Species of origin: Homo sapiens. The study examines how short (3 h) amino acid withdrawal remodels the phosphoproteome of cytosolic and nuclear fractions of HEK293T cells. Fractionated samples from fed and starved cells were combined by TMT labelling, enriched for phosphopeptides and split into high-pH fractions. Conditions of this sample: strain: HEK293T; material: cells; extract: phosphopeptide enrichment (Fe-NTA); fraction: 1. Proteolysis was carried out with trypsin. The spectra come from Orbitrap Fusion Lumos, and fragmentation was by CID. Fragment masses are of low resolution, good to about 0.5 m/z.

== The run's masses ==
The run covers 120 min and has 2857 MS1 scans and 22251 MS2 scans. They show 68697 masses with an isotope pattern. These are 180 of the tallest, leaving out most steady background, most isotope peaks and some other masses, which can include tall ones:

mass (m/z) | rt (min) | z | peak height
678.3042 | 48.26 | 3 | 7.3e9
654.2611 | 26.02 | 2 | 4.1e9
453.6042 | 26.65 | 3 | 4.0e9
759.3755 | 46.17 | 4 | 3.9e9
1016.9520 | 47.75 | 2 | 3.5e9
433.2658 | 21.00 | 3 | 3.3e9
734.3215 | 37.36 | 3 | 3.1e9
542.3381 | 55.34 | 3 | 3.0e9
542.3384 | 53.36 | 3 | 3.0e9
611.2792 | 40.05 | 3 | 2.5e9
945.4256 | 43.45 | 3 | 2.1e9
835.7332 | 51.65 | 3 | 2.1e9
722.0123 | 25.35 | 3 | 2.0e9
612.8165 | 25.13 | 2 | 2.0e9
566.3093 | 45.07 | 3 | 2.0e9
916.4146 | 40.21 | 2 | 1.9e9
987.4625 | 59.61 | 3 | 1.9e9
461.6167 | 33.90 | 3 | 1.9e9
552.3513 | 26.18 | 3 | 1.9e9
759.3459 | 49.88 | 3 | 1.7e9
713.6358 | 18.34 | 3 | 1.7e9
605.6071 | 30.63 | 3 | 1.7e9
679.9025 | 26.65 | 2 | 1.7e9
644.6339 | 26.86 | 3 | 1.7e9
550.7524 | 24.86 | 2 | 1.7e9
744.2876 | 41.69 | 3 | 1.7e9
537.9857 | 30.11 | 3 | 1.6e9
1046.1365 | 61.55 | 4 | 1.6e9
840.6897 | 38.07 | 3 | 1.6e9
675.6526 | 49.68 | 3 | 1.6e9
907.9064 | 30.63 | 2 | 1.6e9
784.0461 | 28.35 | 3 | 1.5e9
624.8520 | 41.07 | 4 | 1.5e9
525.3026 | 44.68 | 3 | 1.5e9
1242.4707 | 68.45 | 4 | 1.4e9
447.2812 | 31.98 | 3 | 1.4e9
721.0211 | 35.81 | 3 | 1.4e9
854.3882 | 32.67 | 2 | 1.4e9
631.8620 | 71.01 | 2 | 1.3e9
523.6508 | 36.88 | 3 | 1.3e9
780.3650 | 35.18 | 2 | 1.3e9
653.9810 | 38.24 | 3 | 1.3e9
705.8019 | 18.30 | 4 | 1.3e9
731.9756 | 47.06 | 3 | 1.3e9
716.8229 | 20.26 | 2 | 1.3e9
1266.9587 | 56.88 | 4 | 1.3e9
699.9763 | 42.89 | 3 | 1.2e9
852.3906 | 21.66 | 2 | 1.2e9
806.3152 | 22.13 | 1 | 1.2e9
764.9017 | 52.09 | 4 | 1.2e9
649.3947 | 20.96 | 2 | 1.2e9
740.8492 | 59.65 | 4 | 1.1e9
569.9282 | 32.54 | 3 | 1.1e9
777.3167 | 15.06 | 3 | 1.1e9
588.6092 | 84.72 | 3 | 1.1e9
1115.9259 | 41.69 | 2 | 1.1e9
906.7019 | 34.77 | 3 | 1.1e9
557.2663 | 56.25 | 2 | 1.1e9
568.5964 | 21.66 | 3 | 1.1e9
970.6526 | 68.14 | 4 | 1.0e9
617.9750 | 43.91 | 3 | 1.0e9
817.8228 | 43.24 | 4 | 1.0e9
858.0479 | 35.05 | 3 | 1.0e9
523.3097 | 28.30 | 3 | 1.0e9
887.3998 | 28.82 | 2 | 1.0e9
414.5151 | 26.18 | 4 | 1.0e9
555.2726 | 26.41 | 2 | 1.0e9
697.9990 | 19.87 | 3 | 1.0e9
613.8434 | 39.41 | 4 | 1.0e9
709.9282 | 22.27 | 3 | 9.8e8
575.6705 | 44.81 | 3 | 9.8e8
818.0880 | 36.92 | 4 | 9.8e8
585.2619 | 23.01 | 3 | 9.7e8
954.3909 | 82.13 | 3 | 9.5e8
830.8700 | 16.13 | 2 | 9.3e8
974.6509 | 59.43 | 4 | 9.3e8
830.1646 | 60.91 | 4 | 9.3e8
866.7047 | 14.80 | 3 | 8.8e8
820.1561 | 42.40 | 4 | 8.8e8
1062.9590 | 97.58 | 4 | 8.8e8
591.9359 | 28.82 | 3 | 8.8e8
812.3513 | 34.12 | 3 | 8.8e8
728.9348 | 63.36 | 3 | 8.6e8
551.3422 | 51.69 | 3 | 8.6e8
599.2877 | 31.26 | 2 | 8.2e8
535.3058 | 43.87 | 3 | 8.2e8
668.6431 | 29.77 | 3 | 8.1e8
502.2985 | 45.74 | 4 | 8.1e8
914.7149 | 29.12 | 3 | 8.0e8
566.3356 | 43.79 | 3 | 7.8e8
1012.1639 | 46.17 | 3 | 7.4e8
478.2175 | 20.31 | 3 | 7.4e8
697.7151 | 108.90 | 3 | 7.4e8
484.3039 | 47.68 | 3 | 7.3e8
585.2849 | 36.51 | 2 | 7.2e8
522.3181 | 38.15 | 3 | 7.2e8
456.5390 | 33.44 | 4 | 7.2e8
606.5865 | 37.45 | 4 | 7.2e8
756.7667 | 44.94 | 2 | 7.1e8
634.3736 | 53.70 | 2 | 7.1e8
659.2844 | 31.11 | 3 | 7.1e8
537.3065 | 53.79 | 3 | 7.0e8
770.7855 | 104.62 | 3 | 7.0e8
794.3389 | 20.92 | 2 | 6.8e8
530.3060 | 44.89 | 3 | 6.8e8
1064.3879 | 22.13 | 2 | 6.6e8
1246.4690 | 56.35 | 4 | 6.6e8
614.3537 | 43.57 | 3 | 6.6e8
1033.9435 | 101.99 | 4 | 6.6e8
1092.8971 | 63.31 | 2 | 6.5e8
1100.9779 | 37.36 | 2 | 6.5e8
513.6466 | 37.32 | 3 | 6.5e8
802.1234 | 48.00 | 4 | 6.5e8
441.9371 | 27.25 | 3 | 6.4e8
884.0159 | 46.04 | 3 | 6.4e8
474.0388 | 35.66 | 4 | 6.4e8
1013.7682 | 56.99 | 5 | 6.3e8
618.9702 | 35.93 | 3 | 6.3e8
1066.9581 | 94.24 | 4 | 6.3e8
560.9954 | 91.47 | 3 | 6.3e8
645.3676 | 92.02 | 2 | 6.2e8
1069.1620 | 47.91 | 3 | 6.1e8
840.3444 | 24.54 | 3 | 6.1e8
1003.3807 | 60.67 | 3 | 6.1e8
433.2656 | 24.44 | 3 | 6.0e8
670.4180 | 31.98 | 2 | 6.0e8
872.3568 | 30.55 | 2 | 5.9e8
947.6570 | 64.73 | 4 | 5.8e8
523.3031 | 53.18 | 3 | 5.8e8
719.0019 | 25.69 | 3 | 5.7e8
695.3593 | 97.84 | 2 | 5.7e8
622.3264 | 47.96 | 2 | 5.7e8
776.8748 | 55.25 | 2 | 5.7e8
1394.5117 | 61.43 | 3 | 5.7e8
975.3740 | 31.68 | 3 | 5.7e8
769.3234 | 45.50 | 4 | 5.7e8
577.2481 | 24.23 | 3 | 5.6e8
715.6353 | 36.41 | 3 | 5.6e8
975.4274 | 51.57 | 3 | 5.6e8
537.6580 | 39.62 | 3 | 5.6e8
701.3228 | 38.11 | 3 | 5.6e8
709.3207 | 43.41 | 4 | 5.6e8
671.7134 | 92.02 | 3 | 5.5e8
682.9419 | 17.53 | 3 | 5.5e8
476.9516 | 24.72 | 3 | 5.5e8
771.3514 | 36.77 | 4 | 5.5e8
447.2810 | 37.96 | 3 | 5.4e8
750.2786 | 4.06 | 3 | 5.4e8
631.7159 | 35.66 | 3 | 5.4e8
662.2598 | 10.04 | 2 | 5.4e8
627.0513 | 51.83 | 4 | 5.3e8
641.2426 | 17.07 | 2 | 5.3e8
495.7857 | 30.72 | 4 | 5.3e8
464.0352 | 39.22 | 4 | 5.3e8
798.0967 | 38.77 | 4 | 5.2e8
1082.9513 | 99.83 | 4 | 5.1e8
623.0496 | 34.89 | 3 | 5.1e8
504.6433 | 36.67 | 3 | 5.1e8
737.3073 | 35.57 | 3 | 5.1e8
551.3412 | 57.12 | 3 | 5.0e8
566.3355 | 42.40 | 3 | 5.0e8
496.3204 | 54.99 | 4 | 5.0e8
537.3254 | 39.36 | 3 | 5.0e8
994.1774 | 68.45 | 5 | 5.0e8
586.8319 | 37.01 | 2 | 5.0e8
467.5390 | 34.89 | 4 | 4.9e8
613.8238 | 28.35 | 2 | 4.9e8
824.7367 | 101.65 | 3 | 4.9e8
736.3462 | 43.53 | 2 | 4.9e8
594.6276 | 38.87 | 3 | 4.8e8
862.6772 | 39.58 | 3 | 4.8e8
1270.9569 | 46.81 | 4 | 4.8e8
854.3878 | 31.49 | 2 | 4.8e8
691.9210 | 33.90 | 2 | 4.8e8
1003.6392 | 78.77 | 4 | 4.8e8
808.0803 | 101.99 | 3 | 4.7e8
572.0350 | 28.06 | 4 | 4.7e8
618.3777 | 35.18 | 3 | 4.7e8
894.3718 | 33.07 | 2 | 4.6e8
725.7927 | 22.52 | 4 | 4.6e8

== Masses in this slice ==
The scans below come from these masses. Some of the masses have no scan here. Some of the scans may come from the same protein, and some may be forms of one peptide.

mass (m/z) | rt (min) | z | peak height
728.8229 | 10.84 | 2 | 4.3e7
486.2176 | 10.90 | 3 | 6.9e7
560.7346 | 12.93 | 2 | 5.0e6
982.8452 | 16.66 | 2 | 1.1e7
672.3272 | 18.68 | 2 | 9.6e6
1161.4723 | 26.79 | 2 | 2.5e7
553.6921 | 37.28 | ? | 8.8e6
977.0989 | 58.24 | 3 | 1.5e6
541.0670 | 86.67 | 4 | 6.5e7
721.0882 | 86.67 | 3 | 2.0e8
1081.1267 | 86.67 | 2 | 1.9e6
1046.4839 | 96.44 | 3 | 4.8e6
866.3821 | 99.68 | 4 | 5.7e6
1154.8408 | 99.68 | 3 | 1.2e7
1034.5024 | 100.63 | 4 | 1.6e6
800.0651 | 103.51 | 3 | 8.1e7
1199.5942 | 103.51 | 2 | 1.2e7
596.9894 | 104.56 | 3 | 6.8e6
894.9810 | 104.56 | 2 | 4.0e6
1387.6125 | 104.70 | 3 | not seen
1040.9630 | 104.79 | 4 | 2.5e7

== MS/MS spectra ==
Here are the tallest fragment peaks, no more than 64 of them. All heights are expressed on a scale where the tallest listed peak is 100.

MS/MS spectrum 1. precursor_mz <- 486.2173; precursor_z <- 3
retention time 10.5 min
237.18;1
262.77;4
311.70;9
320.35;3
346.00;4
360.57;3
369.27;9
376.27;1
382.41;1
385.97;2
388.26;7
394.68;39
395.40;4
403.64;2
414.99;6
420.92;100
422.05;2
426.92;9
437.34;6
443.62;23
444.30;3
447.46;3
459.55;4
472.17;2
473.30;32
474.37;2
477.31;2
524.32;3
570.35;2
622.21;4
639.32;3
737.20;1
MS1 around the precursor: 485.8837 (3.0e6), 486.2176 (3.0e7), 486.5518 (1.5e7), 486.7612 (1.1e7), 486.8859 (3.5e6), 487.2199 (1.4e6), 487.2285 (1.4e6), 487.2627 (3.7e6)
Interpreted peaks:
311.70: b3-H3PO4++
320.35: y4-H3PO4++
369.27: y4++ or a1
403.64: y5-H3PO4++
443.62: b5-H3PO4++ or y5-H2O++
473.30: y2
474.37: y2 isotope
639.32: y4-H3PO4
Interpretation: [TMT6plex]-S[Phospho]RS[Phospho]PS[Phospho]PK[TMT6plex] - 99%

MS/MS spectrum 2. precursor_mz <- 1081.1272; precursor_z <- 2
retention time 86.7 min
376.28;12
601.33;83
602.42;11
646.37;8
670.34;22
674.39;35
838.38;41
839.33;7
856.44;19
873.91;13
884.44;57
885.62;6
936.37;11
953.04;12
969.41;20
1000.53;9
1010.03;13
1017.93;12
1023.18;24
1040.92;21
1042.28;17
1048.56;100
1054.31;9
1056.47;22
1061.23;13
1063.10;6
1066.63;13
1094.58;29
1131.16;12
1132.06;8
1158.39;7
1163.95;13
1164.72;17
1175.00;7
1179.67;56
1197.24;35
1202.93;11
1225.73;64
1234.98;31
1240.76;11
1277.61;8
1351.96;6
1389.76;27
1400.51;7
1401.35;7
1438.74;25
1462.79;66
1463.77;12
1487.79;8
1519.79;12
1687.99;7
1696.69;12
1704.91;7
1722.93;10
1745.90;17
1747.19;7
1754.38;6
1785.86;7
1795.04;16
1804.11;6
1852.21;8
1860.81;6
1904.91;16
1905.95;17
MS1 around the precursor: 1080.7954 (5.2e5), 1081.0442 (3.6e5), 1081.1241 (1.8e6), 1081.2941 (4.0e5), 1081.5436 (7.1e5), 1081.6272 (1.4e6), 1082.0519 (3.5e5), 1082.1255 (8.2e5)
Interpreted peaks:
376.28: y1
601.33: y3
602.42: y3 isotope
646.37: a2
670.34: y4-H3PO4
674.39: b2
838.38: y6-H3PO4
839.33: y5
873.91: y12-H3PO4++
884.44: b4
885.62: b4 isotope
936.37: y6
969.41: y7-H3PO4
1066.63: a6
1094.58: b6
1179.67: y9-H3PO4
1225.73: b7
1277.61: y9
1389.76: y11-H3PO4
1462.79: b10-H3PO4
1463.77: b10-H3PO4 isotope
1487.79: y11
1687.99: b12-H3PO4
1747.19: y12-H3PO4
1785.86: b12
Interpretation: [TMT6plex]-SK[TMT6plex]PIPIMPAS[Phospho]PQK[TMT6plex] - 99%

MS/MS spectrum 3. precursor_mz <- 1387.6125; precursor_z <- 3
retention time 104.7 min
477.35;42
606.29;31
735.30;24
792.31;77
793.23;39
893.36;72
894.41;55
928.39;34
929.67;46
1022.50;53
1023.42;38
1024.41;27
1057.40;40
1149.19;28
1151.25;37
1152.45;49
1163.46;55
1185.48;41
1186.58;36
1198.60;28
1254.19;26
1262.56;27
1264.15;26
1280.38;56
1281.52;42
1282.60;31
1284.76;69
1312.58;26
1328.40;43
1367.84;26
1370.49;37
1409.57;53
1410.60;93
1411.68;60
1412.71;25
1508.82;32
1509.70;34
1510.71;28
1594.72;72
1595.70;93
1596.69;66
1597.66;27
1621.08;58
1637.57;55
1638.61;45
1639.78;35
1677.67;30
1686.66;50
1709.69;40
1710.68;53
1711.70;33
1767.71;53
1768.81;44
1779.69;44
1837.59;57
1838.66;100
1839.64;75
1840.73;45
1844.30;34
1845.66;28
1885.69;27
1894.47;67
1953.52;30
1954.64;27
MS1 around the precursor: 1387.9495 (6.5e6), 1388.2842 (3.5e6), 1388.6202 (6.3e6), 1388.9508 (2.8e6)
Interpreted peaks:
477.35: y2
606.29: y3
735.30: y4
792.31: y5
793.23: y5 isotope
893.36: y6
928.39: b6
1022.50: y7
1023.42: y7 isotope
1057.40: b7
1149.19: b18-H3PO4++
1151.25: y8
1185.48: b8
1186.58: b8 isotope
1262.56: b19++ or y9-H2O
1280.38: y9
1281.52: y9 isotope
1367.84: b21-H2O++ or b21-NH3++
1409.57: y10
1508.82: y11
1509.70: y11 isotope
1594.72: b11
1637.57: y12
1638.61: y12 isotope
1709.69: b12
1837.59: b13
1844.30: b30-H3PO4++
Interpretation: [Acetyl]-ADIDNK[TMT6plex]EQS[Phospho]ELDQDLDDVEEVEEEETGEETK[TMT6plex] - 99%

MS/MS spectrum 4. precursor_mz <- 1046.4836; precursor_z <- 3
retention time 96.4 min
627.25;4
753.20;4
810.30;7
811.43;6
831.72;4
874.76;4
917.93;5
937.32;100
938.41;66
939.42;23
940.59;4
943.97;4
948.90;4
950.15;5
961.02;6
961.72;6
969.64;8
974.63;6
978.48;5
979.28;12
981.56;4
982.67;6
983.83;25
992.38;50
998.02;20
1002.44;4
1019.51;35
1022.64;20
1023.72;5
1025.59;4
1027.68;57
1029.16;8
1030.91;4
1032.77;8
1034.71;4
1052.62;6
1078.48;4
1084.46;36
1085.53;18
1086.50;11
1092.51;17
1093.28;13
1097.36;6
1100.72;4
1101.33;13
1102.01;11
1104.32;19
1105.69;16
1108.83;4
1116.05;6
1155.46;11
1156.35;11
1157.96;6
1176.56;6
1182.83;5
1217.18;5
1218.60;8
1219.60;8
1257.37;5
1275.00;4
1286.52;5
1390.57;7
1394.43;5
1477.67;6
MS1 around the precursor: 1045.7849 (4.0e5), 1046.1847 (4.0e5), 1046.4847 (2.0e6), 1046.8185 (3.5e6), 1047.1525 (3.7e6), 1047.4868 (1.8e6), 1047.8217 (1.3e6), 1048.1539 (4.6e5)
Interpreted peaks:
627.25: b4
753.20: y6
810.30: b6-H3PO4
874.76: y15++
937.32: y8
938.41: y8 isotope
978.48: b17-H3PO4++
992.38: b16++
1027.68: b17++
1084.46: y9
1085.53: y9 isotope
1101.33: b18++
1104.32: b8
1155.46: y10
1218.60: b9
1219.60: b9 isotope
1286.52: y11
Interpretation: [TMT6plex]-IGLNNS[Phospho]PVNGNSSC[Carbamidomethyl]QMAFPSSQSLYR - 85%

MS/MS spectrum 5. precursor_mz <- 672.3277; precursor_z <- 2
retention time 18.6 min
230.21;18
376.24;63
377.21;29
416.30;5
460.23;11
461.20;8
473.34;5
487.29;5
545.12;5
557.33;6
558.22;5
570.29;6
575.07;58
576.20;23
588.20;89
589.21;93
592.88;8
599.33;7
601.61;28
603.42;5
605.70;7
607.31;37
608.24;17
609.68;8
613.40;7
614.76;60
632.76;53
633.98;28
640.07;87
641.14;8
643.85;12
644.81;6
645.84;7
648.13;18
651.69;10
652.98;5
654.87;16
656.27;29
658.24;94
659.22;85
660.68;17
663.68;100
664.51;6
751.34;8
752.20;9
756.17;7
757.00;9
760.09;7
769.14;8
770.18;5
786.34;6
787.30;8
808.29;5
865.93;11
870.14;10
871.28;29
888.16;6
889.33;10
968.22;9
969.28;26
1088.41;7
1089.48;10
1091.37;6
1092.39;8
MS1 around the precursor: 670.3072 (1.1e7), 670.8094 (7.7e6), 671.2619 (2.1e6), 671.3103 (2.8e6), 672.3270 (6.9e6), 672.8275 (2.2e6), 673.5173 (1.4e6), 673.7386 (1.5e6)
Interpreted peaks:
376.24: y1
460.23: b2
473.34: y2-H2O
557.33: b3-H2O
570.29: y3-H2O
575.07: b3
576.20: b3 isotope
588.20: y3
658.24: b4-H3PO4
663.68: parent-H2O++
751.34: y4-H2O
752.20: y4-NH3
756.17: b4
769.14: y4
786.34: y5-H3PO4
870.14: b6-H3PO4
968.22: b6
Interpretation: [TMT6plex]-TEDT[Phospho]PDK[TMT6plex] - 40%

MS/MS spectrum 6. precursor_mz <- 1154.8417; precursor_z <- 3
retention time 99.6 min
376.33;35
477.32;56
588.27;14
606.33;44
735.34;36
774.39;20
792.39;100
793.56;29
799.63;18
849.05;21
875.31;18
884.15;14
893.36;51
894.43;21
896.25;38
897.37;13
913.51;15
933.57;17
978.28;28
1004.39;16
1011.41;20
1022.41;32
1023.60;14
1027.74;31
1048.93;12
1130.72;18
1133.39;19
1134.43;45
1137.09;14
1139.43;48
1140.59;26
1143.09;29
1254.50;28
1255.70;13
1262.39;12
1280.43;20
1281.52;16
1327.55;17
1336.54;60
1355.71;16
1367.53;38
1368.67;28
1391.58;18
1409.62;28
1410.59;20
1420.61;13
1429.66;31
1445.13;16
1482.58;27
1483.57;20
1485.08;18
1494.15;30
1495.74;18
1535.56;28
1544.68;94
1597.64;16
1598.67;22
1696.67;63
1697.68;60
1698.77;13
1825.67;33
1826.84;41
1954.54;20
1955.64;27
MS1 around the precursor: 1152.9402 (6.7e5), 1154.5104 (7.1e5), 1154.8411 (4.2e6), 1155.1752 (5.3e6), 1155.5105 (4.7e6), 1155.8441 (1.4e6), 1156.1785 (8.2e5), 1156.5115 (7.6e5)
Compared with scan 3, this peptide measures about 698.31 Da lighter. Shared peaks include that scan's y2, y3, y4, y5, y6, y7, y9 and y10. Moved by the same mass: that scan's b11 to 896.25 (b5 here), b12 to 1011.41 (b6 here), b13 to 1139.43 (b7 here).
Interpreted peaks:
376.33: y1
477.32: y2
588.27: y3-H2O
606.33: y3
735.34: y4
774.39: y5-H2O
792.39: y5
793.56: y5 isotope
849.05: b12++
884.15: y13++
893.36: y6
894.43: y6 isotope
896.25: b5
897.37: b5 isotope
913.51: b13++
933.57: y14++
978.28: b14++ or b15-H3PO4++
1004.39: y7-H2O
1011.41: b6
1022.41: y7
1023.60: y7 isotope
1027.74: b15++
1048.93: y16++
1139.43: b7
1140.59: b7 isotope
1254.50: b8
1255.70: b8 isotope
1280.43: y9
1281.52: y9 isotope
1336.54: b20++
1355.71: b21-H2O++
1367.53: b9
1368.67: b9 isotope
1391.58: y10-H2O
1409.62: y10
1410.59: y10 isotope
1482.58: b10
1483.57: b10 isotope
1485.08: b23-H2O++ or b23-NH3++
1535.56: b24-H2O++ or b24-NH3++
1597.64: b11
1598.67: b12-H3PO4
1696.67: b12
1697.68: b12 isotope
1825.67: b13
1826.84: b13 isotope
Interpretation: [TMT6plex]-EQS[Phospho]ELDQDLDDVEEVEEEETGEETK[TMT6plex] - 99%

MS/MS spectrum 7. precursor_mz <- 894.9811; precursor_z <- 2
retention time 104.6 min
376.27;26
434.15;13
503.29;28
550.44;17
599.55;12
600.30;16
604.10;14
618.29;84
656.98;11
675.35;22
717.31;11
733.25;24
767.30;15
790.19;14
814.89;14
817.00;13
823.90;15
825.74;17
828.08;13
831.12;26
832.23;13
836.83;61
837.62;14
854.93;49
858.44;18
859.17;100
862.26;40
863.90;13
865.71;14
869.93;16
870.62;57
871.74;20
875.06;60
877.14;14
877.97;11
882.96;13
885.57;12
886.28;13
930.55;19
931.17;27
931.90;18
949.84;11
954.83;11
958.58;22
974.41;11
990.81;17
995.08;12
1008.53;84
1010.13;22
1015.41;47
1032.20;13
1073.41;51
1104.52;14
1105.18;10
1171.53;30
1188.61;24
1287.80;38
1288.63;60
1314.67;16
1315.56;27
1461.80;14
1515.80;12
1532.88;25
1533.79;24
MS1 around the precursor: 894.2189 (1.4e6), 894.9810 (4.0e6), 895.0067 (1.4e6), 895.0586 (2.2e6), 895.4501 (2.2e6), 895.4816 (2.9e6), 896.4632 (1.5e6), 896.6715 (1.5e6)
Interpreted peaks:
376.27: y1
434.15: b2
503.29: b3-H3PO4
600.30: y3-H2O
618.29: y3
717.31: b5-H3PO4
733.25: y4
974.41: y6
1073.41: b8-H3PO4
1171.53: b8
1188.61: y8
1314.67: y10-H3PO4
1315.56: b10-H3PO4
Interpretation: [TMT6plex]-FGS[Phospho]TLQLDLEK[TMT6plex] - 90%; or [TMT6plex]-FGST[Phospho]LQLDLEK[TMT6plex] - 10%
Too few site-determining ions to place the modification firmly.

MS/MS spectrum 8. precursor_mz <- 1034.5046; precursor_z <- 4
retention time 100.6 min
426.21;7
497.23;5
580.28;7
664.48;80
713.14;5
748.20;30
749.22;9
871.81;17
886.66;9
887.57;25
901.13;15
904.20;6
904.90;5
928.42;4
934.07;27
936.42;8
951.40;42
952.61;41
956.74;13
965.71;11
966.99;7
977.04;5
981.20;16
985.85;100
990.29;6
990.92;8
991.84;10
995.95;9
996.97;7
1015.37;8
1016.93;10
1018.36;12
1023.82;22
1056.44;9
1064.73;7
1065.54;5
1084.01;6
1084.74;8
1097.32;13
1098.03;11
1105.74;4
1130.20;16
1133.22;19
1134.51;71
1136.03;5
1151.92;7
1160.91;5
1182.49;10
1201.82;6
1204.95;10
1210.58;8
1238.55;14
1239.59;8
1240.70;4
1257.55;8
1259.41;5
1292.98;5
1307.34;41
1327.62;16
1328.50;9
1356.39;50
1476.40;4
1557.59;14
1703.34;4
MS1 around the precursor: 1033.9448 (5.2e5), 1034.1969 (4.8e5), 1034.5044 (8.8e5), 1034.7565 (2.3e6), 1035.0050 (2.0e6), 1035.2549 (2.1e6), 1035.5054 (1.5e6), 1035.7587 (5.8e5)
Interpreted peaks:
426.21: y4
497.23: y5
664.48: b11-H3PO4++
748.20: b5
749.22: b5 isotope
904.20: y26+++
951.40: y9
965.71: b17-H3PO4++
991.84: b27-H3PO4+++
1064.73: y10
1065.54: y10 isotope
1097.32: b8-NH3 or y32-H3PO4+++
1130.20: y32+++
1133.22: b20-H3PO4++
1134.51: y11-NH3
1160.91: y23-H3PO4++
1182.49: b20++
1238.55: y12
1239.59: y12 isotope
1307.34: y25++
1327.62: b11-H3PO4
1328.50: b11-H3PO4 isotope
Interpretation: [TMT6plex]-SDNSDIRPSGS[Phospho]PPPPTLPAS[Phospho]PSNHVSSLPPFIAPPGR - 45%; or [TMT6plex]-SDNSDIRPS[Phospho]GSPPPPTLPAS[Phospho]PSNHVSSLPPFIAPPGR - 15%; or [TMT6plex]-SDNS[Phospho]DIRPSGSPPPPTLPAS[Phospho]PSNHVSSLPPFIAPPGR - 10%; or [TMT6plex]-S[Phospho]DNSDIRPSGSPPPPTLPAS[Phospho]PSNHVSSLPPFIAPPGR - 5%
Too few site-determining ions to place the modification firmly.

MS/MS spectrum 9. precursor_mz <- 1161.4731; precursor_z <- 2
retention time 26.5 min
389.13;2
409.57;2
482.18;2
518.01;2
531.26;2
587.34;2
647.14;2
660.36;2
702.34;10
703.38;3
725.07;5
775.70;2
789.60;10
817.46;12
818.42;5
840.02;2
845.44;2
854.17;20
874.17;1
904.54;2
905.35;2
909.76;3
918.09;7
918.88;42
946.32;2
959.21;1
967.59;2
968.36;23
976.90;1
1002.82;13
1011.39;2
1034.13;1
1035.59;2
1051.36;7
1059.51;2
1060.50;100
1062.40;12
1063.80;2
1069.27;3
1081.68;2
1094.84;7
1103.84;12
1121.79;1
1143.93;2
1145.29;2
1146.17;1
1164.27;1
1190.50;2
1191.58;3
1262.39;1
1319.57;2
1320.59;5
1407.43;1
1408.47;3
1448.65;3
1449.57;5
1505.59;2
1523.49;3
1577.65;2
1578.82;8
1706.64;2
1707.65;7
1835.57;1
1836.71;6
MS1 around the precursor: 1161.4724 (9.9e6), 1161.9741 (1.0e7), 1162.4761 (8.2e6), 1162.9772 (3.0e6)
Interpreted peaks:
389.13: y4-H3PO4
647.14: y6-H3PO4
702.34: b2
703.38: b2 isotope
789.60: a3 or b9++
817.46: b3
818.42: b3 isotope
854.17: b10++
905.35: y8-H3PO4
918.88: b11++
968.36: b12++
1002.82: b13-H3PO4++
1051.36: b13++
1190.50: b6
1319.57: b7
1407.43: y12-H3PO4
1448.65: b8
1577.65: b9
1706.64: b10
Interpretation: [TMT6plex]-K[TMT6plex]DDEDEEEEEEVS[Phospho]DS - 85%; or [TMT6plex]-K[TMT6plex]DDEDEEEEEEVSDS[Phospho] - 10%
Too few site-determining ions to place the modification firmly.

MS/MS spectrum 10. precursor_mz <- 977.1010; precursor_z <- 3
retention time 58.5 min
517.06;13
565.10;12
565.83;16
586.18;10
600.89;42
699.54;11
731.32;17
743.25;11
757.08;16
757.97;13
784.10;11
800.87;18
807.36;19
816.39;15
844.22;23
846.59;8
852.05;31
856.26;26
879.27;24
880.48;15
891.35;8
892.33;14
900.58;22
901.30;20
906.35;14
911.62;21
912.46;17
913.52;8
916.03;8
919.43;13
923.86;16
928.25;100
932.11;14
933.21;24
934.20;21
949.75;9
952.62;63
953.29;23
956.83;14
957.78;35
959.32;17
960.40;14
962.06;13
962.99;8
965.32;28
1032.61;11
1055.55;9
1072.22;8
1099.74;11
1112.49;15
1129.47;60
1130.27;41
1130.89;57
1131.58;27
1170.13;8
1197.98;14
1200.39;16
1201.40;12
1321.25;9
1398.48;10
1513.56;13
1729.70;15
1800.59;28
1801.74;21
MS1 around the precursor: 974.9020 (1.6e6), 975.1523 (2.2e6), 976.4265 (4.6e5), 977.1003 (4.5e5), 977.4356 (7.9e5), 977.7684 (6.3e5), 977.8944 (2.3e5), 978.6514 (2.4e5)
Interpreted peaks:
517.06: y4
600.89: y11++
731.32: y6 or b5
800.87: b12++
816.39: b13-H3PO4++ or a6
852.05: b14-H3PO4++
856.26: b13-H2O++
901.30: b14++
933.21: y8
949.75: b15++ or b16-H3PO4++
1099.74: y19++ or b18++
1112.49: y10-NH3 or a8
1129.47: y10
1130.27: y10 isotope
1197.98: b20-H2O++
1200.39: y11
1201.40: y11 isotope
1321.25: b22++
1398.48: b10
1513.56: b11
1729.70: b13
1800.59: b14
1801.74: b14 isotope
Interpretation: [TMT6plex]-QSATNLES[Phospho]EEDSEAPVDSTLNNNR - 55%; or [TMT6plex]-QS[Phospho]ATNLESEEDSEAPVDSTLNNNR - 20%; or [TMT6plex]-QSAT[Phospho]NLESEEDSEAPVDSTLNNNR - 10%
Too few site-determining ions to place the modification firmly.

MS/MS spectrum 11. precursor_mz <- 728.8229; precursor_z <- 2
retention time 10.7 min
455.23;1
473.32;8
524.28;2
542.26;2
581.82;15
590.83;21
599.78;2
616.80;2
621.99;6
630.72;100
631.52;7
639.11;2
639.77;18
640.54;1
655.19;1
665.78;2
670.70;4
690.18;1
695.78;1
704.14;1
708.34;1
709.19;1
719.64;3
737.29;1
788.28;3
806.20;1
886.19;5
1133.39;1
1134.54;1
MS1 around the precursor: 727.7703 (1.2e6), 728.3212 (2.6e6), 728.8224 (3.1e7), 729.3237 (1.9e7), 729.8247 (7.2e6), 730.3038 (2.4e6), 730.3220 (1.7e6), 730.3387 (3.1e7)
Interpreted peaks:
473.32: y2
542.26: y3-H3PO4
Interpretation: [TMT6plex]-S[Phospho]RS[Phospho]PS[Phospho]PK[TMT6plex] - 90%

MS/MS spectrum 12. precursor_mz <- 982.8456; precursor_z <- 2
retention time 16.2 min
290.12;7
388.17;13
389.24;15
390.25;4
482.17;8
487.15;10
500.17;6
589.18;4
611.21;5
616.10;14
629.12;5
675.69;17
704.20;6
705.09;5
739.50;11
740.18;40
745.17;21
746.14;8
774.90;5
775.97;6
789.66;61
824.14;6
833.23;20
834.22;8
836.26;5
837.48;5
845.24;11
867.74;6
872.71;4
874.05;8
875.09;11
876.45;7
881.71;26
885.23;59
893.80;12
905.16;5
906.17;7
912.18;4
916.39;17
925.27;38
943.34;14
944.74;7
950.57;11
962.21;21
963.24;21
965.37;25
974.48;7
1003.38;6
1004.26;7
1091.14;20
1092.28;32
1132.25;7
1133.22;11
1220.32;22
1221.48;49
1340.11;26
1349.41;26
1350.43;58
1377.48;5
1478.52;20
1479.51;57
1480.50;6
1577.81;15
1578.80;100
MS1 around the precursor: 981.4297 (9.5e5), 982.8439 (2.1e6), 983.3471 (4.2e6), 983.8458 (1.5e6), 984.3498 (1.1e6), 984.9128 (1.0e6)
Against scan 9, this peptide measures about 357.25 Da lighter. Shifted by that mass: scan 9's b6 to 833.23 (b5 here), b7 to 962.21 (b6 here), b8 to 1091.14 (b7 here), b9 to 1220.32 (b8 here), b10 to 1349.41 (b9 here).
Interpreted peaks:
290.12: y3-H3PO4
388.17: y3
389.24: y4-H3PO4
390.25: y4-H3PO4 isotope
487.15: y4
589.18: b3
616.10: y5
704.20: b4
745.17: y6
746.14: y6 isotope
833.23: b5
834.22: b5 isotope
874.05: y7
905.16: y8-H3PO4
962.21: b6
1003.38: y8
1091.14: b7
1132.25: y9
1220.32: b8
1349.41: b9
1478.52: b10
Interpretation: [TMT6plex]-DDEDEEEEEEVS[Phospho]DS - 70%; or [TMT6plex]-DDEDEEEEEEVSDS[Phospho] - 25%
Too few site-determining ions to place the modification firmly.

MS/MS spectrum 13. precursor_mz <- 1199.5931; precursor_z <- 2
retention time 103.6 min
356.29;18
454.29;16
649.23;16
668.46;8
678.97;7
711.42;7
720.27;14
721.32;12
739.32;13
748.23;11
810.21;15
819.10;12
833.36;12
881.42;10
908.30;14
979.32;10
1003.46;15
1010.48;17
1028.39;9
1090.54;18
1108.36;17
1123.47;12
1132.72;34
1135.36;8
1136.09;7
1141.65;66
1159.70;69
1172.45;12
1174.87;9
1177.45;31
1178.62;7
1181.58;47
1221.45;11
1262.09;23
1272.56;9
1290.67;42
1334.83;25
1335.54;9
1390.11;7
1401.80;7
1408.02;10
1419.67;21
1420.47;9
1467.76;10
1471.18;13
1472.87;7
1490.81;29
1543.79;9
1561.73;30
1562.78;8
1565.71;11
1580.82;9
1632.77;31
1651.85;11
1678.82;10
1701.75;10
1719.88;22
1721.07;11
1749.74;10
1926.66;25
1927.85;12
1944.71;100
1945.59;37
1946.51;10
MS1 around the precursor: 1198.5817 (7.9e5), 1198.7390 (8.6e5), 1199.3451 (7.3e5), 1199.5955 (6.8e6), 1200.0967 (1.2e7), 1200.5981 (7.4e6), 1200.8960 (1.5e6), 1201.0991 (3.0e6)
Interpreted peaks:
454.29: b2
649.23: y7
668.46: b5-H3PO4
720.27: y8
739.32: b6-H3PO4
748.23: b5-H2O
810.21: b7-H3PO4
833.36: y9
881.42: b8-H3PO4
908.30: b7
979.32: b8
1003.46: y11
1010.48: b9-H3PO4
1090.54: y12
1108.36: b9
1123.47: b10-H3PO4
1177.45: y13
1178.62: y13 isotope
1221.45: b10
1272.56: y14-H2O
1290.67: y14
1401.80: y15-H2O
1419.67: y15
1420.47: y15 isotope
1467.76: b14-H3PO4
1472.87: y16-H2O
1490.81: y16
1543.79: y17-H2O
1561.73: y17
1562.78: y17 isotope
1565.71: b14
1580.82: b15-H3PO4
1632.77: y18
1651.85: b16-H3PO4
1678.82: b15
1701.75: y19-H2O
1719.88: y19
1721.07: y19 isotope
1749.74: b16
1944.71: y21
1945.59: y21 isotope
Interpretation: [TMT6plex]-GS[Phospho]PQSAAAELSSGLLASAAASSR - 99%

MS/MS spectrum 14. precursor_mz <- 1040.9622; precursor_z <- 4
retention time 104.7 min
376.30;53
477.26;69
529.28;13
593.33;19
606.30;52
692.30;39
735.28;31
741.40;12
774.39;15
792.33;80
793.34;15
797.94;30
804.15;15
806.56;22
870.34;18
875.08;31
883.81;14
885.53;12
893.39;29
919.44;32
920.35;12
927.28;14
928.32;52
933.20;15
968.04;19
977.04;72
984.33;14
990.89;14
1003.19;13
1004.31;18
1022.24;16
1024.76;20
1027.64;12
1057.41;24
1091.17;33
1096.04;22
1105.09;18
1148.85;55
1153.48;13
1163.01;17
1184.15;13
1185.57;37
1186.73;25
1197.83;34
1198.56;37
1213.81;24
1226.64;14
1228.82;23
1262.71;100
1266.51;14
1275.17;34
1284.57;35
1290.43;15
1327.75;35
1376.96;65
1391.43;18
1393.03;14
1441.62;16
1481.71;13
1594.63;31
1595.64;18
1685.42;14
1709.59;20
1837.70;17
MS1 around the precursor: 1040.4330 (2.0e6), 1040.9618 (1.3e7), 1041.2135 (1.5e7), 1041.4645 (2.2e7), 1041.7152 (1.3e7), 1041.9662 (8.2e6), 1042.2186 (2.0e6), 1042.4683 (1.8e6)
Same neutral mass as scan 3, at another charge and at about the same time. The peaks in common include that scan's b11, b12, b13, y2, y3, y4, y5 and y6.
Interpreted peaks:
376.30: y1
477.26: y2
529.28: b7++
593.33: b8++
606.30: y3
692.30: b10-H3PO4++
735.28: y4
741.40: b10++
774.39: y5-H2O
792.33: y5
793.34: y5 isotope
797.94: b11++
806.56: b12-H3PO4++
870.34: b13-H3PO4++
883.81: y13++
893.39: y6
919.44: b13++
928.32: b6
977.04: b14++
984.33: b15-H3PO4++
990.89: y15++
1057.41: b7
1091.17: b16++
1096.04: y17-H2O++
1105.09: y17++
1148.85: b17++ or b18-H3PO4++
1153.48: y18-H2O++
1163.01: y18++
1185.57: b8
1186.73: b8 isotope
1197.83: b18++ or y26+++
1213.81: b19-H3PO4++
1226.64: y19++
1262.71: b19++
1275.17: y20-H2O++
1327.75: b21-H3PO4++
1376.96: b21++
1481.71: b10
1594.63: b11
1595.64: b11 isotope
1685.42: b26++
1709.59: b12
1837.70: b13
Interpretation: [Acetyl]-ADIDNK[TMT6plex]EQS[Phospho]ELDQDLDDVEEVEEEETGEETK[TMT6plex] - 99%

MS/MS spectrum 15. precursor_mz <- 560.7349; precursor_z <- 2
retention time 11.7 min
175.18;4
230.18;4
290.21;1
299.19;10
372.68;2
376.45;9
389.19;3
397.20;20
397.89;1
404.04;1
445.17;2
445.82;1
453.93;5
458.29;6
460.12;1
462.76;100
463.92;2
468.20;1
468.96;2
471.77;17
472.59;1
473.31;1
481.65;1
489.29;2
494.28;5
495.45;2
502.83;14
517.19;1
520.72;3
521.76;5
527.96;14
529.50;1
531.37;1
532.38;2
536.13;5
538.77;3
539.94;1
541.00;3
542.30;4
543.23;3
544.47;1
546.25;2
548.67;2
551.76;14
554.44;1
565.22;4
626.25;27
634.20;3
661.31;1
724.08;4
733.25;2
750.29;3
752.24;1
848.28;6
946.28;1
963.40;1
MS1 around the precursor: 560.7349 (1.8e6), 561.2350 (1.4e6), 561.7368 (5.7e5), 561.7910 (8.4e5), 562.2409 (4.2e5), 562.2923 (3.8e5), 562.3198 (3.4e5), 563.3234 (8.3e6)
Interpreted peaks:
175.18: y1
290.21: y2
389.19: y3
397.20: b1
458.29: y4-H3PO4
494.28: b2
495.45: b2 isotope
551.76: parent-H2O++
565.22: b3
626.25: y6-H3PO4
634.20: b4-H3PO4
848.28: b6-H3PO4
Interpretation: [TMT6plex]-S[Phospho]PAS[Phospho]VDR - 99%

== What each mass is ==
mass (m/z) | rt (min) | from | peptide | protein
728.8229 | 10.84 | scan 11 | [TMT6plex]-S[Phospho]RS[Phospho]PS[Phospho]PK[TMT6plex] | SRSF7 (or a close relative)
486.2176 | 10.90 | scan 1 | [TMT6plex]-S[Phospho]RS[Phospho]PS[Phospho]PK[TMT6plex] | SRSF7 (or a close relative)
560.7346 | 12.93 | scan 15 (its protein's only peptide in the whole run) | [TMT6plex]-S[Phospho]PAS[Phospho]VDR | SRSF5 (rests on one peptide)
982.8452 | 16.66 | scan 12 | [TMT6plex]-DDEDEEEEEEVS[Phospho]DS (site uncertain) | SNIP1
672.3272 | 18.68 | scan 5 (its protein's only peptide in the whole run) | [TMT6plex]-TEDT[Phospho]PDK[TMT6plex] (only a guess) | NUP50, if the peptide is right (rests on one peptide)
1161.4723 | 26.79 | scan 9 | [TMT6plex]-K[TMT6plex]DDEDEEEEEEVS[Phospho]DS (site uncertain) | SNIP1
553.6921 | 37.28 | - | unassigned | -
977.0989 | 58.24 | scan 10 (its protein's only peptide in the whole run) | [TMT6plex]-QSATNLES[Phospho]EEDSEAPVDSTLNNNR (site uncertain) | QSER1 (rests on one peptide)
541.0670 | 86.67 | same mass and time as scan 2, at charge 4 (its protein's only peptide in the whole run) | [TMT6plex]-SK[TMT6plex]PIPIMPAS[Phospho]PQK[TMT6plex] | DNM1L (rests on one peptide)
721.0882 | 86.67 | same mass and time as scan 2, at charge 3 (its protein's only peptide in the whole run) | [TMT6plex]-SK[TMT6plex]PIPIMPAS[Phospho]PQK[TMT6plex] | DNM1L (rests on one peptide)
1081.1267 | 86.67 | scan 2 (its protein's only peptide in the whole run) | [TMT6plex]-SK[TMT6plex]PIPIMPAS[Phospho]PQK[TMT6plex] | DNM1L (rests on one peptide)
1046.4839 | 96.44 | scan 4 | [TMT6plex]-IGLNNS[Phospho]PVNGNSSC[Carbamidomethyl]QMAFPSSQSLYR | FOXC1
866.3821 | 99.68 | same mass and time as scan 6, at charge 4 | [TMT6plex]-EQS[Phospho]ELDQDLDDVEEVEEEETGEETK[TMT6plex] | NAP1L1
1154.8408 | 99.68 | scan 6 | [TMT6plex]-EQS[Phospho]ELDQDLDDVEEVEEEETGEETK[TMT6plex] | NAP1L1
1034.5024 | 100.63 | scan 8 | [TMT6plex]-SDNSDIRPSGS[Phospho]PPPPTLPAS[Phospho]PSNHVSSLPPFIAPPGR (only a guess) | KMT2C, if the peptide is right
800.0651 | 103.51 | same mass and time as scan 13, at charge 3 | [TMT6plex]-GS[Phospho]PQSAAAELSSGLLASAAASSR | FOXC1
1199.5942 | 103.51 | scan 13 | [TMT6plex]-GS[Phospho]PQSAAAELSSGLLASAAASSR | FOXC1
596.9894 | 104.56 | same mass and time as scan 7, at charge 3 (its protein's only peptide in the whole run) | [TMT6plex]-FGS[Phospho]TLQLDLEK[TMT6plex] (site uncertain) | R3HCC1 (rests on one peptide)
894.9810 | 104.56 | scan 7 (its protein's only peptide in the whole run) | [TMT6plex]-FGS[Phospho]TLQLDLEK[TMT6plex] (site uncertain) | R3HCC1 (rests on one peptide)
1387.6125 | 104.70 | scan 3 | [Acetyl]-ADIDNK[TMT6plex]EQS[Phospho]ELDQDLDDVEEVEEEETGEETK[TMT6plex] | NAP1L1
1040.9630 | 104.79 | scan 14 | [Acetyl]-ADIDNK[TMT6plex]EQS[Phospho]ELDQDLDDVEEVEEEETGEETK[TMT6plex] | NAP1L1

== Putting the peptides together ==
- Scans 3, 6 and 14: 2 peptides of Nucleosome assembly protein 1-like 1 (NAP1L1, P55209). These scans cover residues 2-32 of its 391 residues.
- Scans 4 and 13: 2 peptides of Forkhead box protein C1 (FOXC1, Q12948). These scans cover residues 319-341 and 516-541 of its 553 residues.
- Scans 9 and 12: 2 peptides of Smad nuclear-interacting protein 1 (SNIP1, Q8TAD8). These scans cover residues 382-396 of its 396 residues.